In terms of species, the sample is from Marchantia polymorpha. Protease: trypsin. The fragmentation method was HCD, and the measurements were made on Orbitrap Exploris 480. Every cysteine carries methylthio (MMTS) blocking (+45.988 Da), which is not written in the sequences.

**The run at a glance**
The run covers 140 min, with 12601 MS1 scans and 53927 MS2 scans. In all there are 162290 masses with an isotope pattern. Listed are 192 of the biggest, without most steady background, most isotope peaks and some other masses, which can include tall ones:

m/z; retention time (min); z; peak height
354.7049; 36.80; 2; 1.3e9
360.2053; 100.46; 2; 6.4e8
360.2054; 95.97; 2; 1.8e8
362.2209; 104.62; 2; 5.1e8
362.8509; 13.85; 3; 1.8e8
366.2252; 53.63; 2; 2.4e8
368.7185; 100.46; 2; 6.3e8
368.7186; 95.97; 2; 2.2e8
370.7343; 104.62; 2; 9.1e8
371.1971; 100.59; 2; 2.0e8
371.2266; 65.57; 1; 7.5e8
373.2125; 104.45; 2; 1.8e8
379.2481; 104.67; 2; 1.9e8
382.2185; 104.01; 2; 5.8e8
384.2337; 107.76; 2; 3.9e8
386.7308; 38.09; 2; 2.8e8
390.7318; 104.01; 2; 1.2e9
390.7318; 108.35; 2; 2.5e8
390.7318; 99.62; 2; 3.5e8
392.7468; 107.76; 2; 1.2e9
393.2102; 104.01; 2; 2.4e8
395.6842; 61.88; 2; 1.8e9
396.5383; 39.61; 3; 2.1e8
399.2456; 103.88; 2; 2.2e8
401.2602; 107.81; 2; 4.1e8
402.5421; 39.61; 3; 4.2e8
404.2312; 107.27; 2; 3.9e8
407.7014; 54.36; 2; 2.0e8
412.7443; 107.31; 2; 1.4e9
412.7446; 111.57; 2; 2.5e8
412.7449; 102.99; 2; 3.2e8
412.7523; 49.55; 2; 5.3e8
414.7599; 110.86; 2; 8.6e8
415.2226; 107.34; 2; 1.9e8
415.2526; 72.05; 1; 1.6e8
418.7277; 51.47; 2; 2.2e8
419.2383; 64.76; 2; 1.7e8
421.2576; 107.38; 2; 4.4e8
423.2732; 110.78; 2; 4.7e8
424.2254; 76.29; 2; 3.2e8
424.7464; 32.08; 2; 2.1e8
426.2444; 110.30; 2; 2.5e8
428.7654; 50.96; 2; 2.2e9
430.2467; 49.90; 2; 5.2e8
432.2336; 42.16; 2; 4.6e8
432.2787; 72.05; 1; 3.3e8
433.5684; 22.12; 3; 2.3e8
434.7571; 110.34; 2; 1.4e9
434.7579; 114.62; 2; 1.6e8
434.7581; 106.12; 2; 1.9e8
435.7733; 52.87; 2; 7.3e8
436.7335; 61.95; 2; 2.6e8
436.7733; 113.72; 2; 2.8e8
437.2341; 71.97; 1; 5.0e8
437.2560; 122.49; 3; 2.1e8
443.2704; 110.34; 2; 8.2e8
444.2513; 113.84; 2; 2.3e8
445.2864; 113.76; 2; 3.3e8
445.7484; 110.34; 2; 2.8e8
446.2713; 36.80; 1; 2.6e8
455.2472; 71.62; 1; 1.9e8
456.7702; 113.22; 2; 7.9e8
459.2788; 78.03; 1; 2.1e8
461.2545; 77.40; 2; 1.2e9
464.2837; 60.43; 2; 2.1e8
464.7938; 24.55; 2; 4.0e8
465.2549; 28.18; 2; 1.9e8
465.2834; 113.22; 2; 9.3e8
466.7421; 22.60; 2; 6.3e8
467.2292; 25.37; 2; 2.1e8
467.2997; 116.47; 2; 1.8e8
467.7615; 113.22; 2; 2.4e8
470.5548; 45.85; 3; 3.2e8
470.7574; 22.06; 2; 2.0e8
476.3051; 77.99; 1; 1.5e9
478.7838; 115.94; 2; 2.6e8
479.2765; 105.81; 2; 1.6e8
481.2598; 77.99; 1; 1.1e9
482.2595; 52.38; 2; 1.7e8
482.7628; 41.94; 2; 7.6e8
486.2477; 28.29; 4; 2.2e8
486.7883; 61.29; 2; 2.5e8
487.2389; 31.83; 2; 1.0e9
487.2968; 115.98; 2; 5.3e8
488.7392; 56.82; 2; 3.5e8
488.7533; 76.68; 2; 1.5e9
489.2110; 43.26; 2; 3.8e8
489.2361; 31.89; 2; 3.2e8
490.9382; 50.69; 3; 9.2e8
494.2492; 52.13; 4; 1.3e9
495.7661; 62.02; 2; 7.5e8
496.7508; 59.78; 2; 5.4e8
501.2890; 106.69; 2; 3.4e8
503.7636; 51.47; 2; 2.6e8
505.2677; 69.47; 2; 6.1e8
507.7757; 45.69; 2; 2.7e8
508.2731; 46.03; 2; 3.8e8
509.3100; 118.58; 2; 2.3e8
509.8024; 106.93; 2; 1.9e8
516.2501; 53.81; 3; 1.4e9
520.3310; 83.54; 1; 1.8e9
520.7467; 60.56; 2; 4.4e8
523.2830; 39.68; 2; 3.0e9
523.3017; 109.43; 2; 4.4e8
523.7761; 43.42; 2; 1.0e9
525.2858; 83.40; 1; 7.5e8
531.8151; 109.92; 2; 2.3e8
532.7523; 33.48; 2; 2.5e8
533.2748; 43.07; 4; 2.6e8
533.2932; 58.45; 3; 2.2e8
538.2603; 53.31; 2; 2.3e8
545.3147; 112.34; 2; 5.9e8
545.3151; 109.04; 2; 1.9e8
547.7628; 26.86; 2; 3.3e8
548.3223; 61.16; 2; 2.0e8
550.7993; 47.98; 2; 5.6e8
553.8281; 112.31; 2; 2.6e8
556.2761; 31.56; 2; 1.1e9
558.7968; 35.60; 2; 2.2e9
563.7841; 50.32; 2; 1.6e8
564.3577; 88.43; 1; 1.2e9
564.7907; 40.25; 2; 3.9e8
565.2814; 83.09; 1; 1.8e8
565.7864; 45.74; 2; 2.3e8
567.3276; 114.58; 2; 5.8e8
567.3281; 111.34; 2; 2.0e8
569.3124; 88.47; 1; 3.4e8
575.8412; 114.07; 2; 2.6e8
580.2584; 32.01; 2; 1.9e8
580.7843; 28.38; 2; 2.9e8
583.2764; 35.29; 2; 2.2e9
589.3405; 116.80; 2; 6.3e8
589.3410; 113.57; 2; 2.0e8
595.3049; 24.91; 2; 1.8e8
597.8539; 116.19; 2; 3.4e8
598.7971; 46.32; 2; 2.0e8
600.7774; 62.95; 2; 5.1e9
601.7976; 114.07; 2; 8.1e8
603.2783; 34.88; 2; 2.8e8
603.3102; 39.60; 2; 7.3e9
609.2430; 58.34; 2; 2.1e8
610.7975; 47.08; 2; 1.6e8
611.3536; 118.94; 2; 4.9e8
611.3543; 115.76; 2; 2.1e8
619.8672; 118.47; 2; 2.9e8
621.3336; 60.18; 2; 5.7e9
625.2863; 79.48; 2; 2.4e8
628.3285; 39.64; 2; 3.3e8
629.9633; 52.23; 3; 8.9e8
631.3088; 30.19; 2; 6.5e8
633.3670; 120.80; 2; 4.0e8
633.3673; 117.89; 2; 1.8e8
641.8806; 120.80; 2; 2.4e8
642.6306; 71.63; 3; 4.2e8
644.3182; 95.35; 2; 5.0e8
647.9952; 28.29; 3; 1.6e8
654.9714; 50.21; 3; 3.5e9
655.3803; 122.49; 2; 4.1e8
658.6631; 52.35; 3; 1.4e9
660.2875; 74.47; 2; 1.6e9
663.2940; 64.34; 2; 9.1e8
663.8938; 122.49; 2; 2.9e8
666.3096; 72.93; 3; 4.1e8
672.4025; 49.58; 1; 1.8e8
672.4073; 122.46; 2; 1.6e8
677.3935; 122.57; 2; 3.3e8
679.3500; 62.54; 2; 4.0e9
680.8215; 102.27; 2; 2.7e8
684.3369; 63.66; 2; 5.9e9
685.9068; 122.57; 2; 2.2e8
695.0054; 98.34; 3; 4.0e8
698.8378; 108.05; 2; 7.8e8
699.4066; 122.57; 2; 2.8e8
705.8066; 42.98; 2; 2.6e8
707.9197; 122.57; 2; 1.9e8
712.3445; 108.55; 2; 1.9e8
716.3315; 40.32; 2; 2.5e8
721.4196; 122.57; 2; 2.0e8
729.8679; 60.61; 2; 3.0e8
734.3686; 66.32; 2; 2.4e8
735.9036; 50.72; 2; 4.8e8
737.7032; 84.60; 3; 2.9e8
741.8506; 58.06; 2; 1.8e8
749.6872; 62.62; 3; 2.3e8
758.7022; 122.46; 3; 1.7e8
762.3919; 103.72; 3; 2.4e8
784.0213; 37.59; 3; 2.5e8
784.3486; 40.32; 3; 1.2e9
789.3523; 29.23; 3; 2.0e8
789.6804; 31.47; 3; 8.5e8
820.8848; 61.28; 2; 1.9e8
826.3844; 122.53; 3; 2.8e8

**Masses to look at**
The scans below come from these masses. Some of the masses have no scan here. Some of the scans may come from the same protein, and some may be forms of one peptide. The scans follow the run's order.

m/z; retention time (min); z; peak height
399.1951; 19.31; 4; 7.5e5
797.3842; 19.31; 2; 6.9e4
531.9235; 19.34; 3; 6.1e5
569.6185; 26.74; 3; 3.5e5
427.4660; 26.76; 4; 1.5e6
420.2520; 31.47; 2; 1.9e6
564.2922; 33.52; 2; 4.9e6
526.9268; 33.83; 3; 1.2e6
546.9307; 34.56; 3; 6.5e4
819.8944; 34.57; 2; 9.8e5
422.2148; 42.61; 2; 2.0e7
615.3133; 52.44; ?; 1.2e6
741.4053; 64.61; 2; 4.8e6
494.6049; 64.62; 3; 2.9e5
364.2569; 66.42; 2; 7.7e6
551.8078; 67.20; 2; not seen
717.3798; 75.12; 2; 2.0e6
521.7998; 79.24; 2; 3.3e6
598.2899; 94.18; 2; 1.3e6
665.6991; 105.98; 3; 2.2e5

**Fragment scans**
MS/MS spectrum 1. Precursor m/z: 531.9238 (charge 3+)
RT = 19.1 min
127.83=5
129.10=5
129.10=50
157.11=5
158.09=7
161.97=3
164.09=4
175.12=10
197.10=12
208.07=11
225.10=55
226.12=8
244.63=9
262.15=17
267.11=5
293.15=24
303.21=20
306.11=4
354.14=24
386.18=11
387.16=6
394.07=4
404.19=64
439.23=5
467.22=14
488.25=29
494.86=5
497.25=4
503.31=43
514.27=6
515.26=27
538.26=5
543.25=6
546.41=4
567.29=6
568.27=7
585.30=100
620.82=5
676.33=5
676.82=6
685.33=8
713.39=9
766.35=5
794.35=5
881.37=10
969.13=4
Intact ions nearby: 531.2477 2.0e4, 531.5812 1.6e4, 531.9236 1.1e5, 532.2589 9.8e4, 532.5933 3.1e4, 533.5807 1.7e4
Peptide: SHELANNDKPPESR (0.99)
Annotation:
127.83=5 [unassigned]
129.10=5 [unassigned]
129.10=50 [unassigned]
157.11=5 [y1-H2O]
158.09=7 [y1-NH3]
161.97=3 [unassigned]
164.09=4 [unassigned]
175.12=10 [y1]
197.10=12 [a2]
208.07=11 [unassigned]
225.10=55 [b2]
226.12=8 [unassigned]
244.63=9 [y4²⁺]
262.15=17 [y2]
267.11=5 [internal-HE]
293.15=24 [y5²⁺]
303.21=20 [unassigned]
306.11=4 [unassigned]
354.14=24 [b3]
386.18=11 [unassigned]
387.16=6 [unassigned]
394.07=4 [unassigned]
404.19=64 [unassigned]
439.23=5 [a4]
467.22=14 [b4]
488.25=29 [y4]
494.86=5 [unassigned]
497.25=4 [unassigned]
503.31=43 [unassigned]
514.27=6 [unassigned]
515.26=27 [unassigned]
538.26=5 [b5]
543.25=6 [unassigned]
546.41=4 [unassigned]
567.29=6 [y5-H2O]
568.27=7 [y5-NH3]
585.30=100 [y5]
620.82=5 [y11²⁺]
676.33=5 [y12-H2O²⁺]
676.82=6 [y12-NH3²⁺]
685.33=8 [y12²⁺]
713.39=9 [y6]
766.35=5 [b7]
794.35=5 [unassigned]
881.37=10 [b8]
969.13=4 [unassigned]

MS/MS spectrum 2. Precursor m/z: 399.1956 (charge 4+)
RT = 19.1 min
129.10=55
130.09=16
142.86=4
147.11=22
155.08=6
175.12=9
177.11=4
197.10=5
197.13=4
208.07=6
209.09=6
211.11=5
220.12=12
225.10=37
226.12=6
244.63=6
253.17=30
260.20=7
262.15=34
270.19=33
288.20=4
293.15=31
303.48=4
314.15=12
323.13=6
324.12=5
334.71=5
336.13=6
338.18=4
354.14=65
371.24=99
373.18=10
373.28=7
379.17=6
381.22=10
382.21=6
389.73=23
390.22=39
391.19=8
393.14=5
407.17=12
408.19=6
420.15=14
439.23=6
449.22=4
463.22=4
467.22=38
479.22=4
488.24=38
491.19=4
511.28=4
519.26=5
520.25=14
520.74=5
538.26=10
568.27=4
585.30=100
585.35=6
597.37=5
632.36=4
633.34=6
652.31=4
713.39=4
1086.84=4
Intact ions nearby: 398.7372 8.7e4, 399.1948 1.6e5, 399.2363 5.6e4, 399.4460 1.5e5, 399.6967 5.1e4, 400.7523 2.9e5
The same neutral mass as scan 1, at another charge and at about the same time. The peaks in common include scan 1's b5, y1, y2, y4, y4²⁺, y5, y5²⁺ and y6.
Peptide: SHELANNDKPPESR (0.99)
Annotation:
129.10=55 [unassigned]
130.09=16 [unassigned]
142.86=4 [unassigned]
147.11=22 [unassigned]
155.08=6 [unassigned]
175.12=9 [y1]
177.11=4 [unassigned]
197.10=5 [a2]
197.13=4 [unassigned]
208.07=6 [unassigned]
209.09=6 [unassigned]
211.11=5 [unassigned]
220.12=12 [unassigned]
225.10=37 [b2]
226.12=6 [unassigned]
244.63=6 [y4²⁺]
253.17=30 [unassigned]
260.20=7 [unassigned]
262.15=34 [y2]
270.19=33 [unassigned]
288.20=4 [unassigned]
293.15=31 [y5²⁺]
303.48=4 [unassigned]
314.15=12 [unassigned]
323.13=6 [unassigned]
324.12=5 [unassigned]
334.71=5 [unassigned]
336.13=6 [b3-H2O]
338.18=4 [unassigned]
354.14=65 [b3]
371.24=99 [unassigned]
373.18=10 [y3-H2O]
373.28=7 [unassigned]
379.17=6 [unassigned]
381.22=10 [unassigned]
382.21=6 [unassigned]
389.73=23 [unassigned]
390.22=39 [unassigned]
391.19=8 [y3]
393.14=5 [unassigned]
407.17=12 [unassigned]
408.19=6 [unassigned]
420.15=14 [unassigned]
439.23=6 [a4]
449.22=4 [b4-H2O]
463.22=4 [y8-NH3²⁺]
467.22=38 [b4]
479.22=4 [unassigned]
488.24=38 [y4]
491.19=4 [unassigned]
511.28=4 [unassigned]
519.26=5 [unassigned]
520.25=14 [b5-H2O]
520.74=5 [unassigned]
538.26=10 [b5]
568.27=4 [y5-NH3]
585.30=100 [y5]
585.35=6 [unassigned]
597.37=5 [unassigned]
632.36=4 [unassigned]
633.34=6 [unassigned]
652.31=4 [b6]
713.39=4 [y6]
1086.84=4 [unassigned]

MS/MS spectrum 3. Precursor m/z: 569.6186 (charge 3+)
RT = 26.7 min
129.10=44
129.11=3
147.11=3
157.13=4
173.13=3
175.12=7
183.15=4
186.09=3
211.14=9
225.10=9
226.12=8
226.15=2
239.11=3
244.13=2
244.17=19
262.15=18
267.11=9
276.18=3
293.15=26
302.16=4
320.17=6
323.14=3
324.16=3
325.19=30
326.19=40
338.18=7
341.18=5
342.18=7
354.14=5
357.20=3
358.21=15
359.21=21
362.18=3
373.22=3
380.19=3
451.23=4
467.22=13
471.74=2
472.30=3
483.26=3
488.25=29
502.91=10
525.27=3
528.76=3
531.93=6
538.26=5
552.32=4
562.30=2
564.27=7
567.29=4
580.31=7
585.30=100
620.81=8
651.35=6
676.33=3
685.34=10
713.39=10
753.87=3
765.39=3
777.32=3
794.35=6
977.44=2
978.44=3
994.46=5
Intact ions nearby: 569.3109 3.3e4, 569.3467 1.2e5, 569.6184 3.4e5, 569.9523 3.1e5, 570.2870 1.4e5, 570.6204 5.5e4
Relative to scan 2, the neutral mass is about 113.08 Da heavier. The peaks in common include scan 2's y1, y2, y4, y5, y5²⁺ and y6. Moved by the same mass: that scan's b2 to 338.18 (b3 here), b3 to 467.22 (b4 here), b4 to 580.31 (b5 here), b5 to 651.35 (b6 here), b6 to 765.39 (b7 here).
Peptide: LSHELANNDKPPESR (0.99)
Annotation:
129.10=44 [unassigned]
129.11=3 [unassigned]
147.11=3 [unassigned]
157.13=4 [unassigned]
173.13=3 [a2]
175.12=7 [y1]
183.15=4 [unassigned]
186.09=3 [internal-AN]
211.14=9 [unassigned]
225.10=9 [internal-SH]
226.12=8 [unassigned]
226.15=2 [internal-KP]
239.11=3 [internal-HE-CO]
244.13=2 [internal-DK]
244.17=19 [unassigned]
262.15=18 [y2]
267.11=9 [internal-HE]
276.18=3 [unassigned]
293.15=26 [y5²⁺]
302.16=4 [unassigned]
320.17=6 [b3-H2O]
323.14=3 [unassigned]
324.16=3 [internal-PPE]
325.19=30 [unassigned]
326.19=40 [unassigned]
338.18=7 [b3]
341.18=5 [internal-DKP]
342.18=7 [unassigned]
354.14=5 [internal-SHE]
357.20=3 [y6²⁺]
358.21=15 [unassigned]
359.21=21 [unassigned]
362.18=3 [internal-HEL-H2O]
373.22=3 [unassigned]
380.19=3 [internal-HEL]
451.23=4 [internal-HELA]
467.22=13 [b4]
471.74=2 [y8²⁺]
472.30=3 [unassigned]
483.26=3 [unassigned]
488.25=29 [y4]
502.91=10 [y13³⁺]
525.27=3 [unassigned]
528.76=3 [y9²⁺]
531.93=6 [y14³⁺]
538.26=5 [unassigned]
552.32=4 [unassigned]
562.30=2 [b5-H2O]
564.27=7 [y10²⁺]
567.29=4 [y5-H2O]
580.31=7 [b5]
585.30=100 [y5]
620.81=8 [y11²⁺]
651.35=6 [b6]
676.33=3 [y12-H2O²⁺]
685.34=10 [y12²⁺]
713.39=10 [y6]
753.87=3 [y13²⁺]
765.39=3 [b7]
777.32=3 [unassigned]
794.35=6 [unassigned]
977.44=2 [b9-NH3]
978.44=3 [unassigned]
994.46=5 [b9]

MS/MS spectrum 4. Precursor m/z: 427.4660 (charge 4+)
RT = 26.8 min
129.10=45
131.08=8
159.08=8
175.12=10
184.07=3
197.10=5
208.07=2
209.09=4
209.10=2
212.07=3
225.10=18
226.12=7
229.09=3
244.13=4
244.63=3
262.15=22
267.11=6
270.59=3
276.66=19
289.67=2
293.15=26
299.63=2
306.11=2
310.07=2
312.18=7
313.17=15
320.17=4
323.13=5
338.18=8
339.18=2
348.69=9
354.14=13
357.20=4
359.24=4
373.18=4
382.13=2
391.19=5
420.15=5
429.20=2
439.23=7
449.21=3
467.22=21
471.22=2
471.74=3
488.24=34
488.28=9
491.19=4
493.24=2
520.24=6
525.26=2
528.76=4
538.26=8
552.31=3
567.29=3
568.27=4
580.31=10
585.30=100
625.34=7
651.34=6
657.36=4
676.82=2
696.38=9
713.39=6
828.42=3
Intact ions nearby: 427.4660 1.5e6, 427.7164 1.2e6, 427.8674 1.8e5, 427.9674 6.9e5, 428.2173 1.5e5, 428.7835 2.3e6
Same neutral mass as scan 3, at another charge and at about the same time. Recurring here: scan 3's y2, y4, y5, y5²⁺, y6, y6²⁺, y8²⁺ and y9²⁺.
Peptide: LSHELANNDKPPESR (0.99)
Annotation:
129.10=45 [unassigned]
131.08=8 [unassigned]
159.08=8 [unassigned]
175.12=10 [y1]
184.07=3 [unassigned]
197.10=5 [internal-SH-CO]
208.07=2 [unassigned]
209.09=4 [unassigned]
209.10=2 [unassigned]
212.07=3 [unassigned]
225.10=18 [internal-SH]
226.12=7 [unassigned]
229.09=3 [internal-NN]
244.13=4 [internal-DK]
244.63=3 [y4²⁺]
262.15=22 [y2]
267.11=6 [internal-HE]
270.59=3 [unassigned]
276.66=19 [unassigned]
289.67=2 [unassigned]
293.15=26 [y5²⁺]
299.63=2 [unassigned]
306.11=2 [unassigned]
310.07=2 [unassigned]
312.18=7 [unassigned]
313.17=15 [unassigned]
320.17=4 [b3-H2O]
323.13=5 [unassigned]
338.18=8 [b3]
339.18=2 [unassigned]
348.69=9 [unassigned]
354.14=13 [internal-SHE]
357.20=4 [y6²⁺]
359.24=4 [unassigned]
373.18=4 [y3-H2O]
382.13=2 [unassigned]
391.19=5 [y3]
420.15=5 [unassigned]
429.20=2 [unassigned]
439.23=7 [a4]
449.21=3 [b4-H2O]
467.22=21 [b4]
471.22=2 [y4-NH3]
471.74=3 [y8²⁺]
488.24=34 [y4]
488.28=9 [unassigned]
491.19=4 [unassigned]
493.24=2 [unassigned]
520.24=6 [y9-NH3²⁺]
525.26=2 [unassigned]
528.76=4 [y9²⁺]
538.26=8 [unassigned]
552.31=3 [a5]
567.29=3 [y5-H2O]
568.27=4 [y5-NH3]
580.31=10 [b5]
585.30=100 [y5]
625.34=7 [unassigned]
651.34=6 [b6]
657.36=4 [unassigned]
676.82=2 [y12-NH3²⁺]
696.38=9 [unassigned]
713.39=6 [y6]
828.42=3 [y7]

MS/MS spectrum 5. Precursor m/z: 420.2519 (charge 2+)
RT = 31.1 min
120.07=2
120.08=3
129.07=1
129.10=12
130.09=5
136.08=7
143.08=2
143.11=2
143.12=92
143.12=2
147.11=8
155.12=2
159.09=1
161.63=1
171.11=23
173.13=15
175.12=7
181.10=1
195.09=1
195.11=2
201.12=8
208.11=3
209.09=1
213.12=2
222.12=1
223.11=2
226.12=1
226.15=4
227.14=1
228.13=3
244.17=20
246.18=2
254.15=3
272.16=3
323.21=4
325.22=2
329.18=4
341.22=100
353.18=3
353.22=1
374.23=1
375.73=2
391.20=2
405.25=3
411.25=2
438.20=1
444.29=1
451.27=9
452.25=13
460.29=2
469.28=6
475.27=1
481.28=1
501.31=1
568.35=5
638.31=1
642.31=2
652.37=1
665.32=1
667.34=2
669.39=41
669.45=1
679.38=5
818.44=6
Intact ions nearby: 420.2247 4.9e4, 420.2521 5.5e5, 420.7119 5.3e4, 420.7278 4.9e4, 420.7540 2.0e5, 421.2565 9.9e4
Peptide: AVTVQPPK (0.99)
Annotation:
120.07=2 [unassigned]
120.08=3 [unassigned]
129.07=1 [unassigned]
129.10=12 [y1-H2O]
130.09=5 [y1-NH3]
136.08=7 [unassigned]
143.08=2 [unassigned]
143.11=2 [unassigned]
143.12=92 [a2]
143.12=2 [unassigned]
147.11=8 [y1]
155.12=2 [unassigned]
159.09=1 [unassigned]
161.63=1 [unassigned]
171.11=23 [b2]
173.13=15 [internal-VT-CO]
175.12=7 [unassigned]
181.10=1 [unassigned]
195.09=1 [unassigned]
195.11=2 [internal-PP]
201.12=8 [internal-VT]
208.11=3 [unassigned]
209.09=1 [unassigned]
213.12=2 [unassigned]
222.12=1 [unassigned]
223.11=2 [unassigned]
226.12=1 [internal-QP]
226.15=4 [y2-H2O]
227.14=1 [y2-NH3]
228.13=3 [internal-VQ]
244.17=20 [y2]
246.18=2 [unassigned]
254.15=3 [b3-H2O]
272.16=3 [b3]
323.21=4 [y3-H2O]
325.22=2 [unassigned]
329.18=4 [internal-TVQ]
341.22=100 [y3]
353.18=3 [unassigned]
353.22=1 [b4-H2O]
374.23=1 [unassigned]
375.73=2 [y7-H2O²⁺]
391.20=2 [unassigned]
405.25=3 [unassigned]
411.25=2 [prec-H2O²⁺]
438.20=1 [unassigned]
444.29=1 [unassigned]
451.27=9 [y4-H2O]
452.25=13 [y4-NH3]
460.29=2 [unassigned]
469.28=6 [y4]
475.27=1 [unassigned]
481.28=1 [b5-H2O]
501.31=1 [unassigned]
568.35=5 [y5]
638.31=1 [unassigned]
642.31=2 [unassigned]
652.37=1 [y6-NH3]
665.32=1 [unassigned]
667.34=2 [unassigned]
669.39=41 [y6]
669.45=1 [unassigned]
679.38=5 [unassigned]
818.44=6 [unassigned]

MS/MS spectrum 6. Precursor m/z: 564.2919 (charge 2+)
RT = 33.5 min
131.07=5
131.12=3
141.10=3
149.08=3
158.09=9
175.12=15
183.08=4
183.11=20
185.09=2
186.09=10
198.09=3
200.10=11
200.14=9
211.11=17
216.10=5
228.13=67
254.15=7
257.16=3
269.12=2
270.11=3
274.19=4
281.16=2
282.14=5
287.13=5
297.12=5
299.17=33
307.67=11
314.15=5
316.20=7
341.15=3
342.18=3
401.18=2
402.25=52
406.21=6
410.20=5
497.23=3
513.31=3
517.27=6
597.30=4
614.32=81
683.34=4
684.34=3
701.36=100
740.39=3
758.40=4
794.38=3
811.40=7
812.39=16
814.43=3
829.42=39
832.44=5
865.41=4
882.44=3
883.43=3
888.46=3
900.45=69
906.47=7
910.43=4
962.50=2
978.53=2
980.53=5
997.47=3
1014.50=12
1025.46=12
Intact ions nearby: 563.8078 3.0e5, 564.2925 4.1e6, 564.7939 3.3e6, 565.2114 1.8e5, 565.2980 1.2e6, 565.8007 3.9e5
Peptide: LNAQSPDGAVR (0.99)
Annotation:
131.07=5 [unassigned]
131.12=3 [unassigned]
141.10=3 [unassigned]
149.08=3 [unassigned]
158.09=9 [y1-NH3]
175.12=15 [y1]
183.08=4 [unassigned]
183.11=20 [unassigned]
185.09=2 [internal-SP]
186.09=10 [internal-NA]
198.09=3 [internal-QS-H2O]
200.10=11 [internal-AQ]
200.14=9 [a2]
211.11=17 [b2-NH3]
216.10=5 [internal-QS]
228.13=67 [b2]
254.15=7 [unassigned]
257.16=3 [y2-NH3]
269.12=2 [internal-AQS-H2O]
270.11=3 [internal-PDG]
274.19=4 [y2]
281.16=2 [b3-H2O]
282.14=5 [b3-NH3]
287.13=5 [internal-AQS]
297.12=5 [unassigned]
299.17=33 [b3]
307.67=11 [y6²⁺]
314.15=5 [internal-NAQ]
316.20=7 [unassigned]
341.15=3 [internal-PDGA]
342.18=3 [y7-H2O²⁺]
401.18=2 [internal-NAQS]
402.25=52 [y4]
406.21=6 [y8-H2O²⁺]
410.20=5 [b4-NH3]
497.23=3 [b5-NH3]
513.31=3 [unassigned]
517.27=6 [y5]
597.30=4 [y6-NH3]
614.32=81 [y6]
683.34=4 [y7-H2O]
684.34=3 [y7-NH3]
701.36=100 [y7]
740.39=3 [unassigned]
758.40=4 [unassigned]
794.38=3 [unassigned]
811.40=7 [y8-H2O]
812.39=16 [y8-NH3]
814.43=3 [unassigned]
829.42=39 [y8]
832.44=5 [unassigned]
865.41=4 [unassigned]
882.44=3 [y9-H2O]
883.43=3 [y9-NH3]
888.46=3 [unassigned]
900.45=69 [y9]
906.47=7 [unassigned]
910.43=4 [unassigned]
962.50=2 [unassigned]
978.53=2 [unassigned]
980.53=5 [unassigned]
997.47=3 [y10-NH3]
1014.50=12 [y10]
1025.46=12 [unassigned]

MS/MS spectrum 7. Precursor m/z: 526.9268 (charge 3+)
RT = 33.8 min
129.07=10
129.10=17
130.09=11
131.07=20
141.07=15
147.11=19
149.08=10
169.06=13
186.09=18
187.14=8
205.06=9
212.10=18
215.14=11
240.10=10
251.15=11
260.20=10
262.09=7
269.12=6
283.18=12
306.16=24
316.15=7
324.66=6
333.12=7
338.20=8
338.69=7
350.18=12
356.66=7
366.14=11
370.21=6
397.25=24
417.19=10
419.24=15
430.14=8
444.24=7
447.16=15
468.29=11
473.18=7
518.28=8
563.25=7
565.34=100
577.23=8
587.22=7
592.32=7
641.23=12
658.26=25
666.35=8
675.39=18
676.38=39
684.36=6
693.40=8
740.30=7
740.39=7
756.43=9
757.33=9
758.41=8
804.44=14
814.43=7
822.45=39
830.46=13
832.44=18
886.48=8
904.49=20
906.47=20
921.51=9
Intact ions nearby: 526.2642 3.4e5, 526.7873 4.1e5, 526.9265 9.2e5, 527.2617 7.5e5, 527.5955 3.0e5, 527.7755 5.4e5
Peptide: ANM[Oxidation]GGPNVEQPAHLK (0.99)
Annotation:
129.07=10 [unassigned]
129.10=17 [y1-H2O]
130.09=11 [y1-NH3]
131.07=20 [unassigned]
141.07=15 [unassigned]
147.11=19 [y1]
149.08=10 [unassigned]
169.06=13 [b2-NH3]
186.09=18 [b2]
187.14=8 [unassigned]
205.06=9 [internal-M[Oxidation]G]
212.10=18 [internal-PN]
215.14=11 [unassigned]
240.10=10 [unassigned]
251.15=11 [internal-HL]
260.20=10 [y2]
262.09=7 [internal-NM[Oxidation]]
269.12=6 [b3-CH4SO]
283.18=12 [y5²⁺]
306.16=24 [internal-PAH]
316.15=7 [unassigned]
324.66=6 [unassigned]
333.12=7 [b3]
338.20=8 [unassigned]
338.69=7 [y6-NH3²⁺]
350.18=12 [unassigned]
356.66=7 [unassigned]
366.14=11 [unassigned]
370.21=6 [unassigned]
397.25=24 [y3]
417.19=10 [unassigned]
419.24=15 [internal-PAHL]
430.14=8 [b5-NH3]
444.24=7 [unassigned]
447.16=15 [b5]
468.29=11 [y4]
473.18=7 [unassigned]
518.28=8 [y9²⁺]
563.25=7 [unassigned]
565.34=100 [y5]
577.23=8 [unassigned]
587.22=7 [unassigned]
592.32=7 [unassigned]
641.23=12 [b7-NH3]
658.26=25 [b7]
666.35=8 [unassigned]
675.39=18 [unassigned]
676.38=39 [y6-NH3]
684.36=6 [unassigned]
693.40=8 [y6]
740.30=7 [b8-NH3]
740.39=7 [unassigned]
756.43=9 [unassigned]
757.33=9 [b8]
758.41=8 [unassigned]
804.44=14 [y7-H2O]
814.43=7 [unassigned]
822.45=39 [y7]
830.46=13 [unassigned]
832.44=18 [unassigned]
886.48=8 [unassigned]
904.49=20 [y8-NH3]
906.47=20 [unassigned]
921.51=9 [y8]

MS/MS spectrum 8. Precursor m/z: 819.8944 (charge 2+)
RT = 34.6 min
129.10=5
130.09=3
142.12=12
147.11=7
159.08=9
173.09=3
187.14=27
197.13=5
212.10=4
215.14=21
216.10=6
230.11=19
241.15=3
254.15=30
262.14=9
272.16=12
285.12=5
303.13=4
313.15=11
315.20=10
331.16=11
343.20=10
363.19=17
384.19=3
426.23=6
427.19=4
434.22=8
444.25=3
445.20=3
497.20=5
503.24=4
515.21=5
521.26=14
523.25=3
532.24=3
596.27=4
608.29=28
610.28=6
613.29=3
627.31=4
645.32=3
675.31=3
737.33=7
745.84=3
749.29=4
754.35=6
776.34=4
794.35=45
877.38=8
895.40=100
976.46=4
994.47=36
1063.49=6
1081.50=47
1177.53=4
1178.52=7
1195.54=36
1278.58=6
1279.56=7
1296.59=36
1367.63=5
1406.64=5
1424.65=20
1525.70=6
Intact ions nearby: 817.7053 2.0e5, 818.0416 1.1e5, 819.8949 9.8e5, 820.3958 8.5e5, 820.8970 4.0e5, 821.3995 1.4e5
Peptide: ITGATNSVTGESSATDK (0.99)
Annotation:
129.10=5 [y1-H2O]
130.09=3 [y1-NH3]
142.12=12 [unassigned]
147.11=7 [y1]
159.08=9 [internal-TG]
173.09=3 [internal-AT]
187.14=27 [a2]
197.13=5 [b2-H2O]
212.10=4 [internal-TGA-H2O]
215.14=21 [b2]
216.10=6 [internal-TN]
230.11=19 [internal-TGA]
241.15=3 [unassigned]
254.15=30 [b3-H2O]
262.14=9 [y2]
272.16=12 [b3]
285.12=5 [internal-TNS-H2O]
303.13=4 [internal-TNS]
313.15=11 [unassigned]
315.20=10 [a4]
331.16=11 [internal-TGAT]
343.20=10 [b4]
363.19=17 [y3]
384.19=3 [unassigned]
426.23=6 [b5-H2O]
427.19=4 [unassigned]
434.22=8 [y4]
444.25=3 [b5]
445.20=3 [unassigned]
497.20=5 [unassigned]
503.24=4 [y5-H2O]
515.21=5 [unassigned]
521.26=14 [y5]
523.25=3 [unassigned]
532.24=3 [y11-H2O²⁺]
596.27=4 [unassigned]
608.29=28 [y6]
610.28=6 [unassigned]
613.29=3 [unassigned]
627.31=4 [b7-H2O]
645.32=3 [b7]
675.31=3 [y14-H2O²⁺]
737.33=7 [y7]
745.84=3 [unassigned]
749.29=4 [unassigned]
754.35=6 [y16-H2O²⁺]
776.34=4 [y8-H2O]
794.35=45 [y8]
877.38=8 [y9-H2O]
895.40=100 [y9]
976.46=4 [y10-H2O]
994.47=36 [y10]
1063.49=6 [y11-H2O]
1081.50=47 [y11]
1177.53=4 [y12-H2O]
1178.52=7 [y12-NH3]
1195.54=36 [y12]
1278.58=6 [y13-H2O]
1279.56=7 [y13-NH3]
1296.59=36 [y13]
1367.63=5 [y14]
1406.64=5 [y15-H2O]
1424.65=20 [y15]
1525.70=6 [y16]

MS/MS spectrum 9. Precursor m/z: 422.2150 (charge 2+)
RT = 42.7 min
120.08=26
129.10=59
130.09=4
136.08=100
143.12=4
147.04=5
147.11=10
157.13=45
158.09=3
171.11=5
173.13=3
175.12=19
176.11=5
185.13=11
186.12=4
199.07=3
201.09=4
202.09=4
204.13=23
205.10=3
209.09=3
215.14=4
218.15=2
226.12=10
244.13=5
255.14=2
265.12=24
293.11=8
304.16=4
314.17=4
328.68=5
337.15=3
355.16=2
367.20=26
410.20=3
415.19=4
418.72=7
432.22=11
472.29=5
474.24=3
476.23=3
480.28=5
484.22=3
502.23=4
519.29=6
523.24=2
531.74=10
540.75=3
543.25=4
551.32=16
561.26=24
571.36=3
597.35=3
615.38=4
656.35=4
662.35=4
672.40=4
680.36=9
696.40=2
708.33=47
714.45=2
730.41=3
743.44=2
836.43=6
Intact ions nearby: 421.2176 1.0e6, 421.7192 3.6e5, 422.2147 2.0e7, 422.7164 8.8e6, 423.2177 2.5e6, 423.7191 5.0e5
Peptide: YEALYGK (0.99)
Annotation:
120.08=26 [unassigned]
129.10=59 [y1-H2O]
130.09=4 [y1-NH3]
136.08=100 [imm Y]
143.12=4 [unassigned]
147.04=5 [unassigned]
147.11=10 [y1]
157.13=45 [unassigned]
158.09=3 [unassigned]
171.11=5 [unassigned]
173.13=3 [unassigned]
175.12=19 [unassigned]
176.11=5 [unassigned]
185.13=11 [unassigned]
186.12=4 [y2-H2O]
199.07=3 [unassigned]
201.09=4 [unassigned]
202.09=4 [unassigned]
204.13=23 [y2]
205.10=3 [unassigned]
209.09=3 [unassigned]
215.14=4 [unassigned]
218.15=2 [unassigned]
226.12=10 [unassigned]
244.13=5 [unassigned]
255.14=2 [unassigned]
265.12=24 [a2]
293.11=8 [b2]
304.16=4 [unassigned]
314.17=4 [internal-EAL]
328.68=5 [unassigned]
337.15=3 [unassigned]
355.16=2 [unassigned]
367.20=26 [y3]
410.20=3 [unassigned]
415.19=4 [unassigned]
418.72=7 [unassigned]
432.22=11 [unassigned]
472.29=5 [unassigned]
474.24=3 [unassigned]
476.23=3 [unassigned]
480.28=5 [y4]
484.22=3 [unassigned]
502.23=4 [unassigned]
519.29=6 [unassigned]
523.24=2 [unassigned]
531.74=10 [unassigned]
540.75=3 [unassigned]
543.25=4 [unassigned]
551.32=16 [y5]
561.26=24 [unassigned]
571.36=3 [unassigned]
597.35=3 [unassigned]
615.38=4 [unassigned]
656.35=4 [unassigned]
662.35=4 [y6-H2O]
672.40=4 [unassigned]
680.36=9 [y6]
696.40=2 [unassigned]
708.33=47 [unassigned]
714.45=2 [unassigned]
730.41=3 [unassigned]
743.44=2 [unassigned]
836.43=6 [unassigned]

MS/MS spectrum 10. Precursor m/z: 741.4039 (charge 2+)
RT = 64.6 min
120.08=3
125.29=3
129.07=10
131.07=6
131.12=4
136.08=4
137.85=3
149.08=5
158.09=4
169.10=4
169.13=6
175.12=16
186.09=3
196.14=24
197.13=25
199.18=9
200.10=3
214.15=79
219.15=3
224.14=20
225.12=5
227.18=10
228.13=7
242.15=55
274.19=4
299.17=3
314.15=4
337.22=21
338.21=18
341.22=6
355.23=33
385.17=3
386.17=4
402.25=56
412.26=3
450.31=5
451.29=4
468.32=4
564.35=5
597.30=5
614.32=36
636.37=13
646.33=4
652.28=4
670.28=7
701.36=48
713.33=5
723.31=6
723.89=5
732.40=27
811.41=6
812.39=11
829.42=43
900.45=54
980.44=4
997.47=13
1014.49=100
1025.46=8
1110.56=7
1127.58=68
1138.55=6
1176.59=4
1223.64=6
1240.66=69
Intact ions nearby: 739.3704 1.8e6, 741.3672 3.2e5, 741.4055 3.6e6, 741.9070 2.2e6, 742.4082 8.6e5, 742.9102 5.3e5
Compared with scan 6, this peptide measures about 354.22 Da heavier. Shared peaks include scan 6's y1, y2, y4, y6, y7, y8, y9 and y10.
Peptide: QILLNAQSPDGAVR (0.99)
Annotation:
120.08=3 [unassigned]
125.29=3 [unassigned]
129.07=10 [internal-GA]
131.07=6 [unassigned]
131.12=4 [unassigned]
136.08=4 [unassigned]
137.85=3 [unassigned]
149.08=5 [unassigned]
158.09=4 [y1-NH3]
169.10=4 [unassigned]
169.13=6 [unassigned]
175.12=16 [y1]
186.09=3 [internal-NA]
196.14=24 [unassigned]
197.13=25 [unassigned]
199.18=9 [internal-IL-CO]
200.10=3 [internal-AQ]
214.15=79 [a2]
219.15=3 [unassigned]
224.14=20 [b2-H2O]
225.12=5 [b2-NH3]
227.18=10 [internal-IL]
228.13=7 [internal-LN]
242.15=55 [b2]
274.19=4 [y2]
299.17=3 [internal-LNA]
314.15=4 [internal-NAQ]
337.22=21 [b3-H2O]
338.21=18 [b3-NH3]
341.22=6 [internal-LLN]
355.23=33 [b3]
385.17=3 [unassigned]
386.17=4 [unassigned]
402.25=56 [y4]
412.26=3 [internal-LLNA]
450.31=5 [b4-H2O]
451.29=4 [b4-NH3]
468.32=4 [b4]
564.35=5 [b5-H2O]
597.30=5 [y6-NH3]
614.32=36 [y6]
636.37=13 [b6-NH3]
646.33=4 [unassigned]
652.28=4 [unassigned]
670.28=7 [unassigned]
701.36=48 [y7]
713.33=5 [unassigned]
723.31=6 [unassigned]
723.89=5 [unassigned]
732.40=27 [prec-H2O²⁺]
811.41=6 [y8-H2O]
812.39=11 [y8-NH3]
829.42=43 [y8]
900.45=54 [y9]
980.44=4 [unassigned]
997.47=13 [y10-NH3]
1014.49=100 [y10]
1025.46=8 [unassigned]
1110.56=7 [y11-NH3]
1127.58=68 [y11]
1138.55=6 [unassigned]
1176.59=4 [unassigned]
1223.64=6 [y12-NH3]
1240.66=69 [y12]

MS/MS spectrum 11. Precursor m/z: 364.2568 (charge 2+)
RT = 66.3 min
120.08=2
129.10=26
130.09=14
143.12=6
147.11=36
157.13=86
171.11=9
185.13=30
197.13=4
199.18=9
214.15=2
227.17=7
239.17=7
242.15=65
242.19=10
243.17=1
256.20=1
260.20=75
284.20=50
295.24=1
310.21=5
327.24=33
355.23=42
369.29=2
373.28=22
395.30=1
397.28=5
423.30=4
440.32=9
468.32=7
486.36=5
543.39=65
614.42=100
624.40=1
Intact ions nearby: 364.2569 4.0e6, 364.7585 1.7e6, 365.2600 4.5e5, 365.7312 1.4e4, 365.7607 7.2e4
Peptide: LAGLILK (0.95)
Annotation:
120.08=2 [unassigned]
129.10=26 [y1-H2O]
130.09=14 [y1-NH3]
143.12=6 [internal-GL-CO]
147.11=36 [y1]
157.13=86 [a2]
171.11=9 [internal-GL]
185.13=30 [b2]
197.13=4 [unassigned]
199.18=9 [internal-LI-CO]
214.15=2 [a3]
227.17=7 [internal-LI]
239.17=7 [unassigned]
242.15=65 [b3]
242.19=10 [y2-H2O]
243.17=1 [y2-NH3]
256.20=1 [unassigned]
260.20=75 [y2]
284.20=50 [internal-GLI]
295.24=1 [unassigned]
310.21=5 [unassigned]
327.24=33 [a4]
355.23=42 [b4]
369.29=2 [unassigned]
373.28=22 [y3]
395.30=1 [unassigned]
397.28=5 [internal-GLIL]
423.30=4 [unassigned]
440.32=9 [a5]
468.32=7 [b5]
486.36=5 [y4]
543.39=65 [y5]
614.42=100 [y6]
624.40=1 [unassigned]

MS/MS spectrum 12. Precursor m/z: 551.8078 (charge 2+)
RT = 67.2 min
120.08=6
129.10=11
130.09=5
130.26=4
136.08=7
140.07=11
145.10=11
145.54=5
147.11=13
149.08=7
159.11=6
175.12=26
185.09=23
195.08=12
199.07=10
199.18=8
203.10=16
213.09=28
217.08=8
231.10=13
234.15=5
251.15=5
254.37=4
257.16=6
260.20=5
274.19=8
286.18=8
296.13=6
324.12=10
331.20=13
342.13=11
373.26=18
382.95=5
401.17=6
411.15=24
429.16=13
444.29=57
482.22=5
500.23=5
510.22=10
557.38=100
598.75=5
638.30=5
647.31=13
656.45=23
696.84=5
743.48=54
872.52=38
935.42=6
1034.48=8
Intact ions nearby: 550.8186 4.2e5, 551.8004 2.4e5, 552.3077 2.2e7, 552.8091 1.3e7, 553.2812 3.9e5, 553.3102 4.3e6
Peptide: ETESVLAVVR (0.99)
Annotation:
120.08=6 [unassigned]
129.10=11 [unassigned]
130.09=5 [unassigned]
130.26=4 [unassigned]
136.08=7 [unassigned]
140.07=11 [unassigned]
145.10=11 [unassigned]
145.54=5 [unassigned]
147.11=13 [unassigned]
149.08=7 [unassigned]
159.11=6 [unassigned]
175.12=26 [y1]
185.09=23 [unassigned]
195.08=12 [unassigned]
199.07=10 [internal-ES-H2O]
199.18=8 [unassigned]
203.10=16 [a2]
213.09=28 [b2-H2O]
217.08=8 [internal-ES]
231.10=13 [b2]
234.15=5 [unassigned]
251.15=5 [unassigned]
254.37=4 [unassigned]
257.16=6 [y2-NH3]
260.20=5 [unassigned]
274.19=8 [y2]
286.18=8 [unassigned]
296.13=6 [unassigned]
324.12=10 [unassigned]
331.20=13 [unassigned]
342.13=11 [b3-H2O]
373.26=18 [y3]
382.95=5 [unassigned]
401.17=6 [unassigned]
411.15=24 [unassigned]
429.16=13 [b4-H2O]
444.29=57 [y4]
482.22=5 [unassigned]
500.23=5 [unassigned]
510.22=10 [unassigned]
557.38=100 [y5]
598.75=5 [unassigned]
638.30=5 [unassigned]
647.31=13 [unassigned]
656.45=23 [y6]
696.84=5 [unassigned]
743.48=54 [y7]
872.52=38 [y8]
935.42=6 [unassigned]
1034.48=8 [unassigned]

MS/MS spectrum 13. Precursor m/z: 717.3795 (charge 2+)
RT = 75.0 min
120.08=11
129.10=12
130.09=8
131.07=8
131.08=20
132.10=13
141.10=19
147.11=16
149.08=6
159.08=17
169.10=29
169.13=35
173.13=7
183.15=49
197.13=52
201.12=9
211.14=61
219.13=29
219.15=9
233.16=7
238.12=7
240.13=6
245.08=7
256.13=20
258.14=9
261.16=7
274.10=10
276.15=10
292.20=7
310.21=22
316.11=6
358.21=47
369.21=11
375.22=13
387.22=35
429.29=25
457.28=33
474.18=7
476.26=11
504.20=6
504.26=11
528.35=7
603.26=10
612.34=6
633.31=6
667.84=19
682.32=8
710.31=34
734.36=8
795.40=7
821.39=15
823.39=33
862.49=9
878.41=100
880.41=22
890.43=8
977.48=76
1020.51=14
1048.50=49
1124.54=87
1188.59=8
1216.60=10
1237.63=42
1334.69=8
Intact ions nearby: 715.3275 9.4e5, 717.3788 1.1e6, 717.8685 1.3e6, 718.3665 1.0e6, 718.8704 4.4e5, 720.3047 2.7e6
Peptide: VPLFVGSTEEVEK (0.99)
Annotation:
120.08=11 [imm F]
129.10=12 [y1-H2O]
130.09=8 [y1-NH3]
131.07=8 [unassigned]
131.08=20 [unassigned]
132.10=13 [unassigned]
141.10=19 [unassigned]
147.11=16 [y1]
149.08=6 [unassigned]
159.08=17 [unassigned]
169.10=29 [unassigned]
169.13=35 [a2]
173.13=7 [unassigned]
183.15=49 [internal-PL-CO]
197.13=52 [b2]
201.12=9 [unassigned]
211.14=61 [internal-PL]
219.13=29 [unassigned]
219.15=9 [unassigned]
233.16=7 [internal-LF-CO]
238.12=7 [unassigned]
240.13=6 [unassigned]
245.08=7 [unassigned]
256.13=20 [unassigned]
258.14=9 [y2-H2O]
261.16=7 [internal-LF]
274.10=10 [unassigned]
276.15=10 [y2]
292.20=7 [b3-H2O]
310.21=22 [b3]
316.11=6 [unassigned]
358.21=47 [internal-PLF]
369.21=11 [unassigned]
375.22=13 [y3]
387.22=35 [unassigned]
429.29=25 [a4]
457.28=33 [b4]
474.18=7 [unassigned]
476.26=11 [unassigned]
504.20=6 [unassigned]
504.26=11 [y4]
528.35=7 [unassigned]
603.26=10 [unassigned]
612.34=6 [unassigned]
633.31=6 [y5]
667.84=19 [y12²⁺]
682.32=8 [unassigned]
710.31=34 [unassigned]
734.36=8 [y6]
795.40=7 [unassigned]
821.39=15 [y7]
823.39=33 [unassigned]
862.49=9 [unassigned]
878.41=100 [y8]
880.41=22 [unassigned]
890.43=8 [unassigned]
977.48=76 [y9]
1020.51=14 [unassigned]
1048.50=49 [unassigned]
1124.54=87 [y10]
1188.59=8 [unassigned]
1216.60=10 [unassigned]
1237.63=42 [y11]
1334.69=8 [y12]

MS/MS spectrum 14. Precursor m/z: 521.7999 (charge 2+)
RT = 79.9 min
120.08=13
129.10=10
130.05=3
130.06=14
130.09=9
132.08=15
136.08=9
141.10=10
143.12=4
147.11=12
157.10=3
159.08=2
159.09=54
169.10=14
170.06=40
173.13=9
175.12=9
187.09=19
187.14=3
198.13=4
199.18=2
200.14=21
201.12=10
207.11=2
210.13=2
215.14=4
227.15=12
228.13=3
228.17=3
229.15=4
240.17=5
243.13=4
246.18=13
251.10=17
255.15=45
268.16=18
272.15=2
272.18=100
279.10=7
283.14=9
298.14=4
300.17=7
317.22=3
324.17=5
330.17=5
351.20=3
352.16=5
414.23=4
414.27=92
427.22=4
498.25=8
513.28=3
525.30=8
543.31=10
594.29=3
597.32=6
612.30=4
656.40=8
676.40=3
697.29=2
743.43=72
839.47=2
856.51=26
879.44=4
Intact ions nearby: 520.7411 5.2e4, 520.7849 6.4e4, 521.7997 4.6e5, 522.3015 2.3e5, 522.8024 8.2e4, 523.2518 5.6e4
Peptide: WISLEPAVK (0.99)
Annotation:
120.08=13 [unassigned]
129.10=10 [y1-H2O]
130.05=3 [unassigned]
130.06=14 [unassigned]
130.09=9 [y1-NH3]
132.08=15 [unassigned]
136.08=9 [unassigned]
141.10=10 [internal-PA-CO]
143.12=4 [unassigned]
147.11=12 [y1]
157.10=3 [unassigned]
159.08=2 [unassigned]
159.09=54 [imm W]
169.10=14 [internal-PA]
170.06=40 [unassigned]
173.13=9 [internal-IS-CO]
175.12=9 [unassigned]
187.09=19 [unassigned]
187.14=3 [unassigned]
198.13=4 [unassigned]
199.18=2 [unassigned]
200.14=21 [unassigned]
201.12=10 [internal-IS]
207.11=2 [unassigned]
210.13=2 [unassigned]
215.14=4 [internal-LE-CO]
227.15=12 [unassigned]
228.13=3 [unassigned]
228.17=3 [y2-H2O]
229.15=4 [y2-NH3]
240.17=5 [unassigned]
243.13=4 [internal-LE]
246.18=13 [y2]
251.10=17 [unassigned]
255.15=45 [unassigned]
268.16=18 [internal-PAV]
272.15=2 [unassigned]
272.18=100 [a2]
279.10=7 [unassigned]
283.14=9 [unassigned]
298.14=4 [internal-EPA]
300.17=7 [b2]
317.22=3 [y3]
324.17=5 [unassigned]
330.17=5 [internal-SLE]
351.20=3 [unassigned]
352.16=5 [unassigned]
414.23=4 [unassigned]
414.27=92 [y4]
427.22=4 [internal-SLEP]
498.25=8 [unassigned]
513.28=3 [prec-NH3²⁺]
525.30=8 [y5-H2O]
543.31=10 [y5]
594.29=3 [unassigned]
597.32=6 [unassigned]
612.30=4 [unassigned]
656.40=8 [y6]
676.40=3 [unassigned]
697.29=2 [unassigned]
743.43=72 [y7]
839.47=2 [unassigned]
856.51=26 [y8]
879.44=4 [unassigned]

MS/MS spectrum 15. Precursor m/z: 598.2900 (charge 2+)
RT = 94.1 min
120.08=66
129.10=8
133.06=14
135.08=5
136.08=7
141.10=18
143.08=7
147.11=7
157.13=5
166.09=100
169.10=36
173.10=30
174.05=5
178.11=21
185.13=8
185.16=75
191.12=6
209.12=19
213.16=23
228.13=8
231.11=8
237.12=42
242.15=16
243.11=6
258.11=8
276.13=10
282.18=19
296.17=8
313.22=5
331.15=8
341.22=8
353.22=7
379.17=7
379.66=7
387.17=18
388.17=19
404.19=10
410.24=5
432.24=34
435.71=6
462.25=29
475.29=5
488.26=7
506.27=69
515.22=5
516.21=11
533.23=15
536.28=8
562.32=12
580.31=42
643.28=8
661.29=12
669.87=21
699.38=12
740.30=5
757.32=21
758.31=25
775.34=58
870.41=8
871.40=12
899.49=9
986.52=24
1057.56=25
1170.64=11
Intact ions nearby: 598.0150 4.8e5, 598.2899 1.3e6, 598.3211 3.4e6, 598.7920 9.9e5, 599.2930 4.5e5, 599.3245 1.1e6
Peptide: QFQEQNLAAF (0.99)
Annotation:
120.08=66 [imm F]
129.10=8 [unassigned]
133.06=14 [unassigned]
135.08=5 [unassigned]
136.08=7 [unassigned]
141.10=18 [unassigned]
143.08=7 [unassigned]
147.11=7 [unassigned]
157.13=5 [unassigned]
166.09=100 [y1]
169.10=36 [unassigned]
173.10=30 [unassigned]
174.05=5 [unassigned]
178.11=21 [unassigned]
185.13=8 [unassigned]
185.16=75 [unassigned]
191.12=6 [unassigned]
209.12=19 [unassigned]
213.16=23 [unassigned]
228.13=8 [unassigned]
231.11=8 [unassigned]
237.12=42 [y2]
242.15=16 [unassigned]
243.11=6 [unassigned]
258.11=8 [unassigned]
276.13=10 [b2]
282.18=19 [unassigned]
296.17=8 [unassigned]
313.22=5 [unassigned]
331.15=8 [unassigned]
341.22=8 [unassigned]
353.22=7 [unassigned]
379.17=7 [unassigned]
379.66=7 [unassigned]
387.17=18 [b3-NH3]
388.17=19 [unassigned]
404.19=10 [b3]
410.24=5 [unassigned]
432.24=34 [unassigned]
435.71=6 [unassigned]
462.25=29 [unassigned]
475.29=5 [unassigned]
488.26=7 [unassigned]
506.27=69 [unassigned]
515.22=5 [b4-H2O]
516.21=11 [b4-NH3]
533.23=15 [b4]
536.28=8 [unassigned]
562.32=12 [unassigned]
580.31=42 [unassigned]
643.28=8 [b5-H2O]
661.29=12 [b5]
669.87=21 [unassigned]
699.38=12 [unassigned]
740.30=5 [unassigned]
757.32=21 [b6-H2O]
758.31=25 [b6-NH3]
775.34=58 [b6]
870.41=8 [b7-H2O]
871.40=12 [b7-NH3]
899.49=9 [unassigned]
986.52=24 [unassigned]
1057.56=25 [unassigned]
1170.64=11 [unassigned]

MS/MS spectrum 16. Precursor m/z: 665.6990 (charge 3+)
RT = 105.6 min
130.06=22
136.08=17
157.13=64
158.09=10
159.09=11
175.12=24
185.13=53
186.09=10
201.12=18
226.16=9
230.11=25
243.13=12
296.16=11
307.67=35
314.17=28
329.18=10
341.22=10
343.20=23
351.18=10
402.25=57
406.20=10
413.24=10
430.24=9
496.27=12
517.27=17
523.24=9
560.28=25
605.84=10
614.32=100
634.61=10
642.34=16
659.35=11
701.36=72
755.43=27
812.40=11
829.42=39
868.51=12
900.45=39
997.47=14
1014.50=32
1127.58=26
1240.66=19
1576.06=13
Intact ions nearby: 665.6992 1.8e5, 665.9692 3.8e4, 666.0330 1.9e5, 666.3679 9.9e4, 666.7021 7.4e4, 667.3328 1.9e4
Against scan 10, the neutral mass is about 513.28 Da heavier. Recurring here: scan 10's y4, y6, y7, y8, y9, y10, y11 and y12. Moved by the same mass: scan 10's b2 to 755.43 (b7 here), b3 to 868.51 (b8 here).
Peptide: ALEVTQILLNAQSPDGAVR (0.99)
Annotation:
130.06=22 [unassigned]
136.08=17 [unassigned]
157.13=64 [a2]
158.09=10 [y1-NH3]
159.09=11 [unassigned]
175.12=24 [y1]
185.13=53 [b2]
186.09=10 [internal-NA]
201.12=18 [internal-VT]
226.16=9 [unassigned]
230.11=25 [internal-TQ]
243.13=12 [internal-LE]
296.16=11 [b3-H2O]
307.67=35 [y6²⁺]
314.17=28 [b3]
329.18=10 [internal-VTQ]
341.22=10 [internal-LLN]
343.20=23 [internal-TQI]
351.18=10 [y7²⁺]
402.25=57 [y4]
406.20=10 [y8-H2O²⁺]
413.24=10 [b4]
430.24=9 [unassigned]
496.27=12 [b5-H2O]
517.27=17 [y5]
523.24=9 [unassigned]
560.28=25 [unassigned]
605.84=10 [unassigned]
614.32=100 [y6]
634.61=10 [unassigned]
642.34=16 [b6]
659.35=11 [unassigned]
701.36=72 [y7]
755.43=27 [b7]
812.40=11 [y8-NH3]
829.42=39 [y8]
868.51=12 [b8]
900.45=39 [y9]
997.47=14 [y10-NH3]
1014.50=32 [y10]
1127.58=26 [y11]
1240.66=19 [y12]
1576.06=13 [unassigned]

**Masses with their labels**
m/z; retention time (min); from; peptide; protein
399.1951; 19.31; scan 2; SHELANNDKPPESR; Importin N-terminal domain-containing protein (A0A176VSM4)
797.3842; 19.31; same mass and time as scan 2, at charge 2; SHELANNDKPPESR; Importin N-terminal domain-containing protein (A0A176VSM4)
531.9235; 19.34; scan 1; SHELANNDKPPESR; Importin N-terminal domain-containing protein (A0A176VSM4)
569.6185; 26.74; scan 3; LSHELANNDKPPESR; Importin N-terminal domain-containing protein (A0A176VSM4)
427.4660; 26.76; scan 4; LSHELANNDKPPESR; Importin N-terminal domain-containing protein (A0A176VSM4)
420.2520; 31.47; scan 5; AVTVQPPK; fructose-bisphosphatase (A0A176W444)
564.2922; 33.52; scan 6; LNAQSPDGAVR; Importin N-terminal domain-containing protein (A0A176VSM4)
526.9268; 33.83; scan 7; ANM[Oxidation]GGPNVEQPAHLK; Importin N-terminal domain-containing protein (A0A176VSM4)
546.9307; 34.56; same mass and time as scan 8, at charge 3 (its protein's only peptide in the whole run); ITGATNSVTGESSATDK; Cyanobacterial aminoacyl-tRNA synthetase CAAD domain-containing protein (A0A176WLM6) (rests on one peptide)
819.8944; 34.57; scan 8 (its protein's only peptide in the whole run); ITGATNSVTGESSATDK; Cyanobacterial aminoacyl-tRNA synthetase CAAD domain-containing protein (A0A176WLM6) (rests on one peptide)
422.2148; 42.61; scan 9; YEALYGK; Small ribosomal subunit protein uS5c (A0A176WU79)
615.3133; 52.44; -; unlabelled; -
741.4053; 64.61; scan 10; QILLNAQSPDGAVR; Importin N-terminal domain-containing protein (A0A176VSM4)
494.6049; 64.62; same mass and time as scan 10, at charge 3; QILLNAQSPDGAVR; Importin N-terminal domain-containing protein (A0A176VSM4)
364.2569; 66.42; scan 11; LAGLILK; Importin N-terminal domain-containing protein (A0A176VSM4) (or a close relative)
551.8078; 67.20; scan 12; ETESVLAVVR; Conserved oligomeric Golgi complex subunit 5 (A0A176VZR9)
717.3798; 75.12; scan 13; VPLFVGSTEEVEK; fructose-bisphosphatase (A0A176W444)
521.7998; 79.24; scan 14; WISLEPAVK; Importin N-terminal domain-containing protein (A0A176VSM4)
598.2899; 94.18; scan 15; QFQEQNLAAF; Importin N-terminal domain-containing protein (A0A176VSM4)
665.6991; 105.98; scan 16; ALEVTQILLNAQSPDGAVR; Importin N-terminal domain-containing protein (A0A176VSM4)

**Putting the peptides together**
- Scans 1, 2, 3, 4, 6, 7, 10, 11, 14, 15 and 16: 9 peptides of Importin N-terminal domain-containing protein (AXG93_369s1380, A0A176VSM4). These scans cover residues 2-20, 29-38, 42-56, 58-64, 82-90 and 138-152 of its 874 residues. 1 of the peptides could also come from a close relative.
- Scans 5 and 13: 2 peptides of fructose-bisphosphatase (AXG93_2015s1180, A0A176W444). These scans cover residues 78-85 and 412-424 of its 431 residues.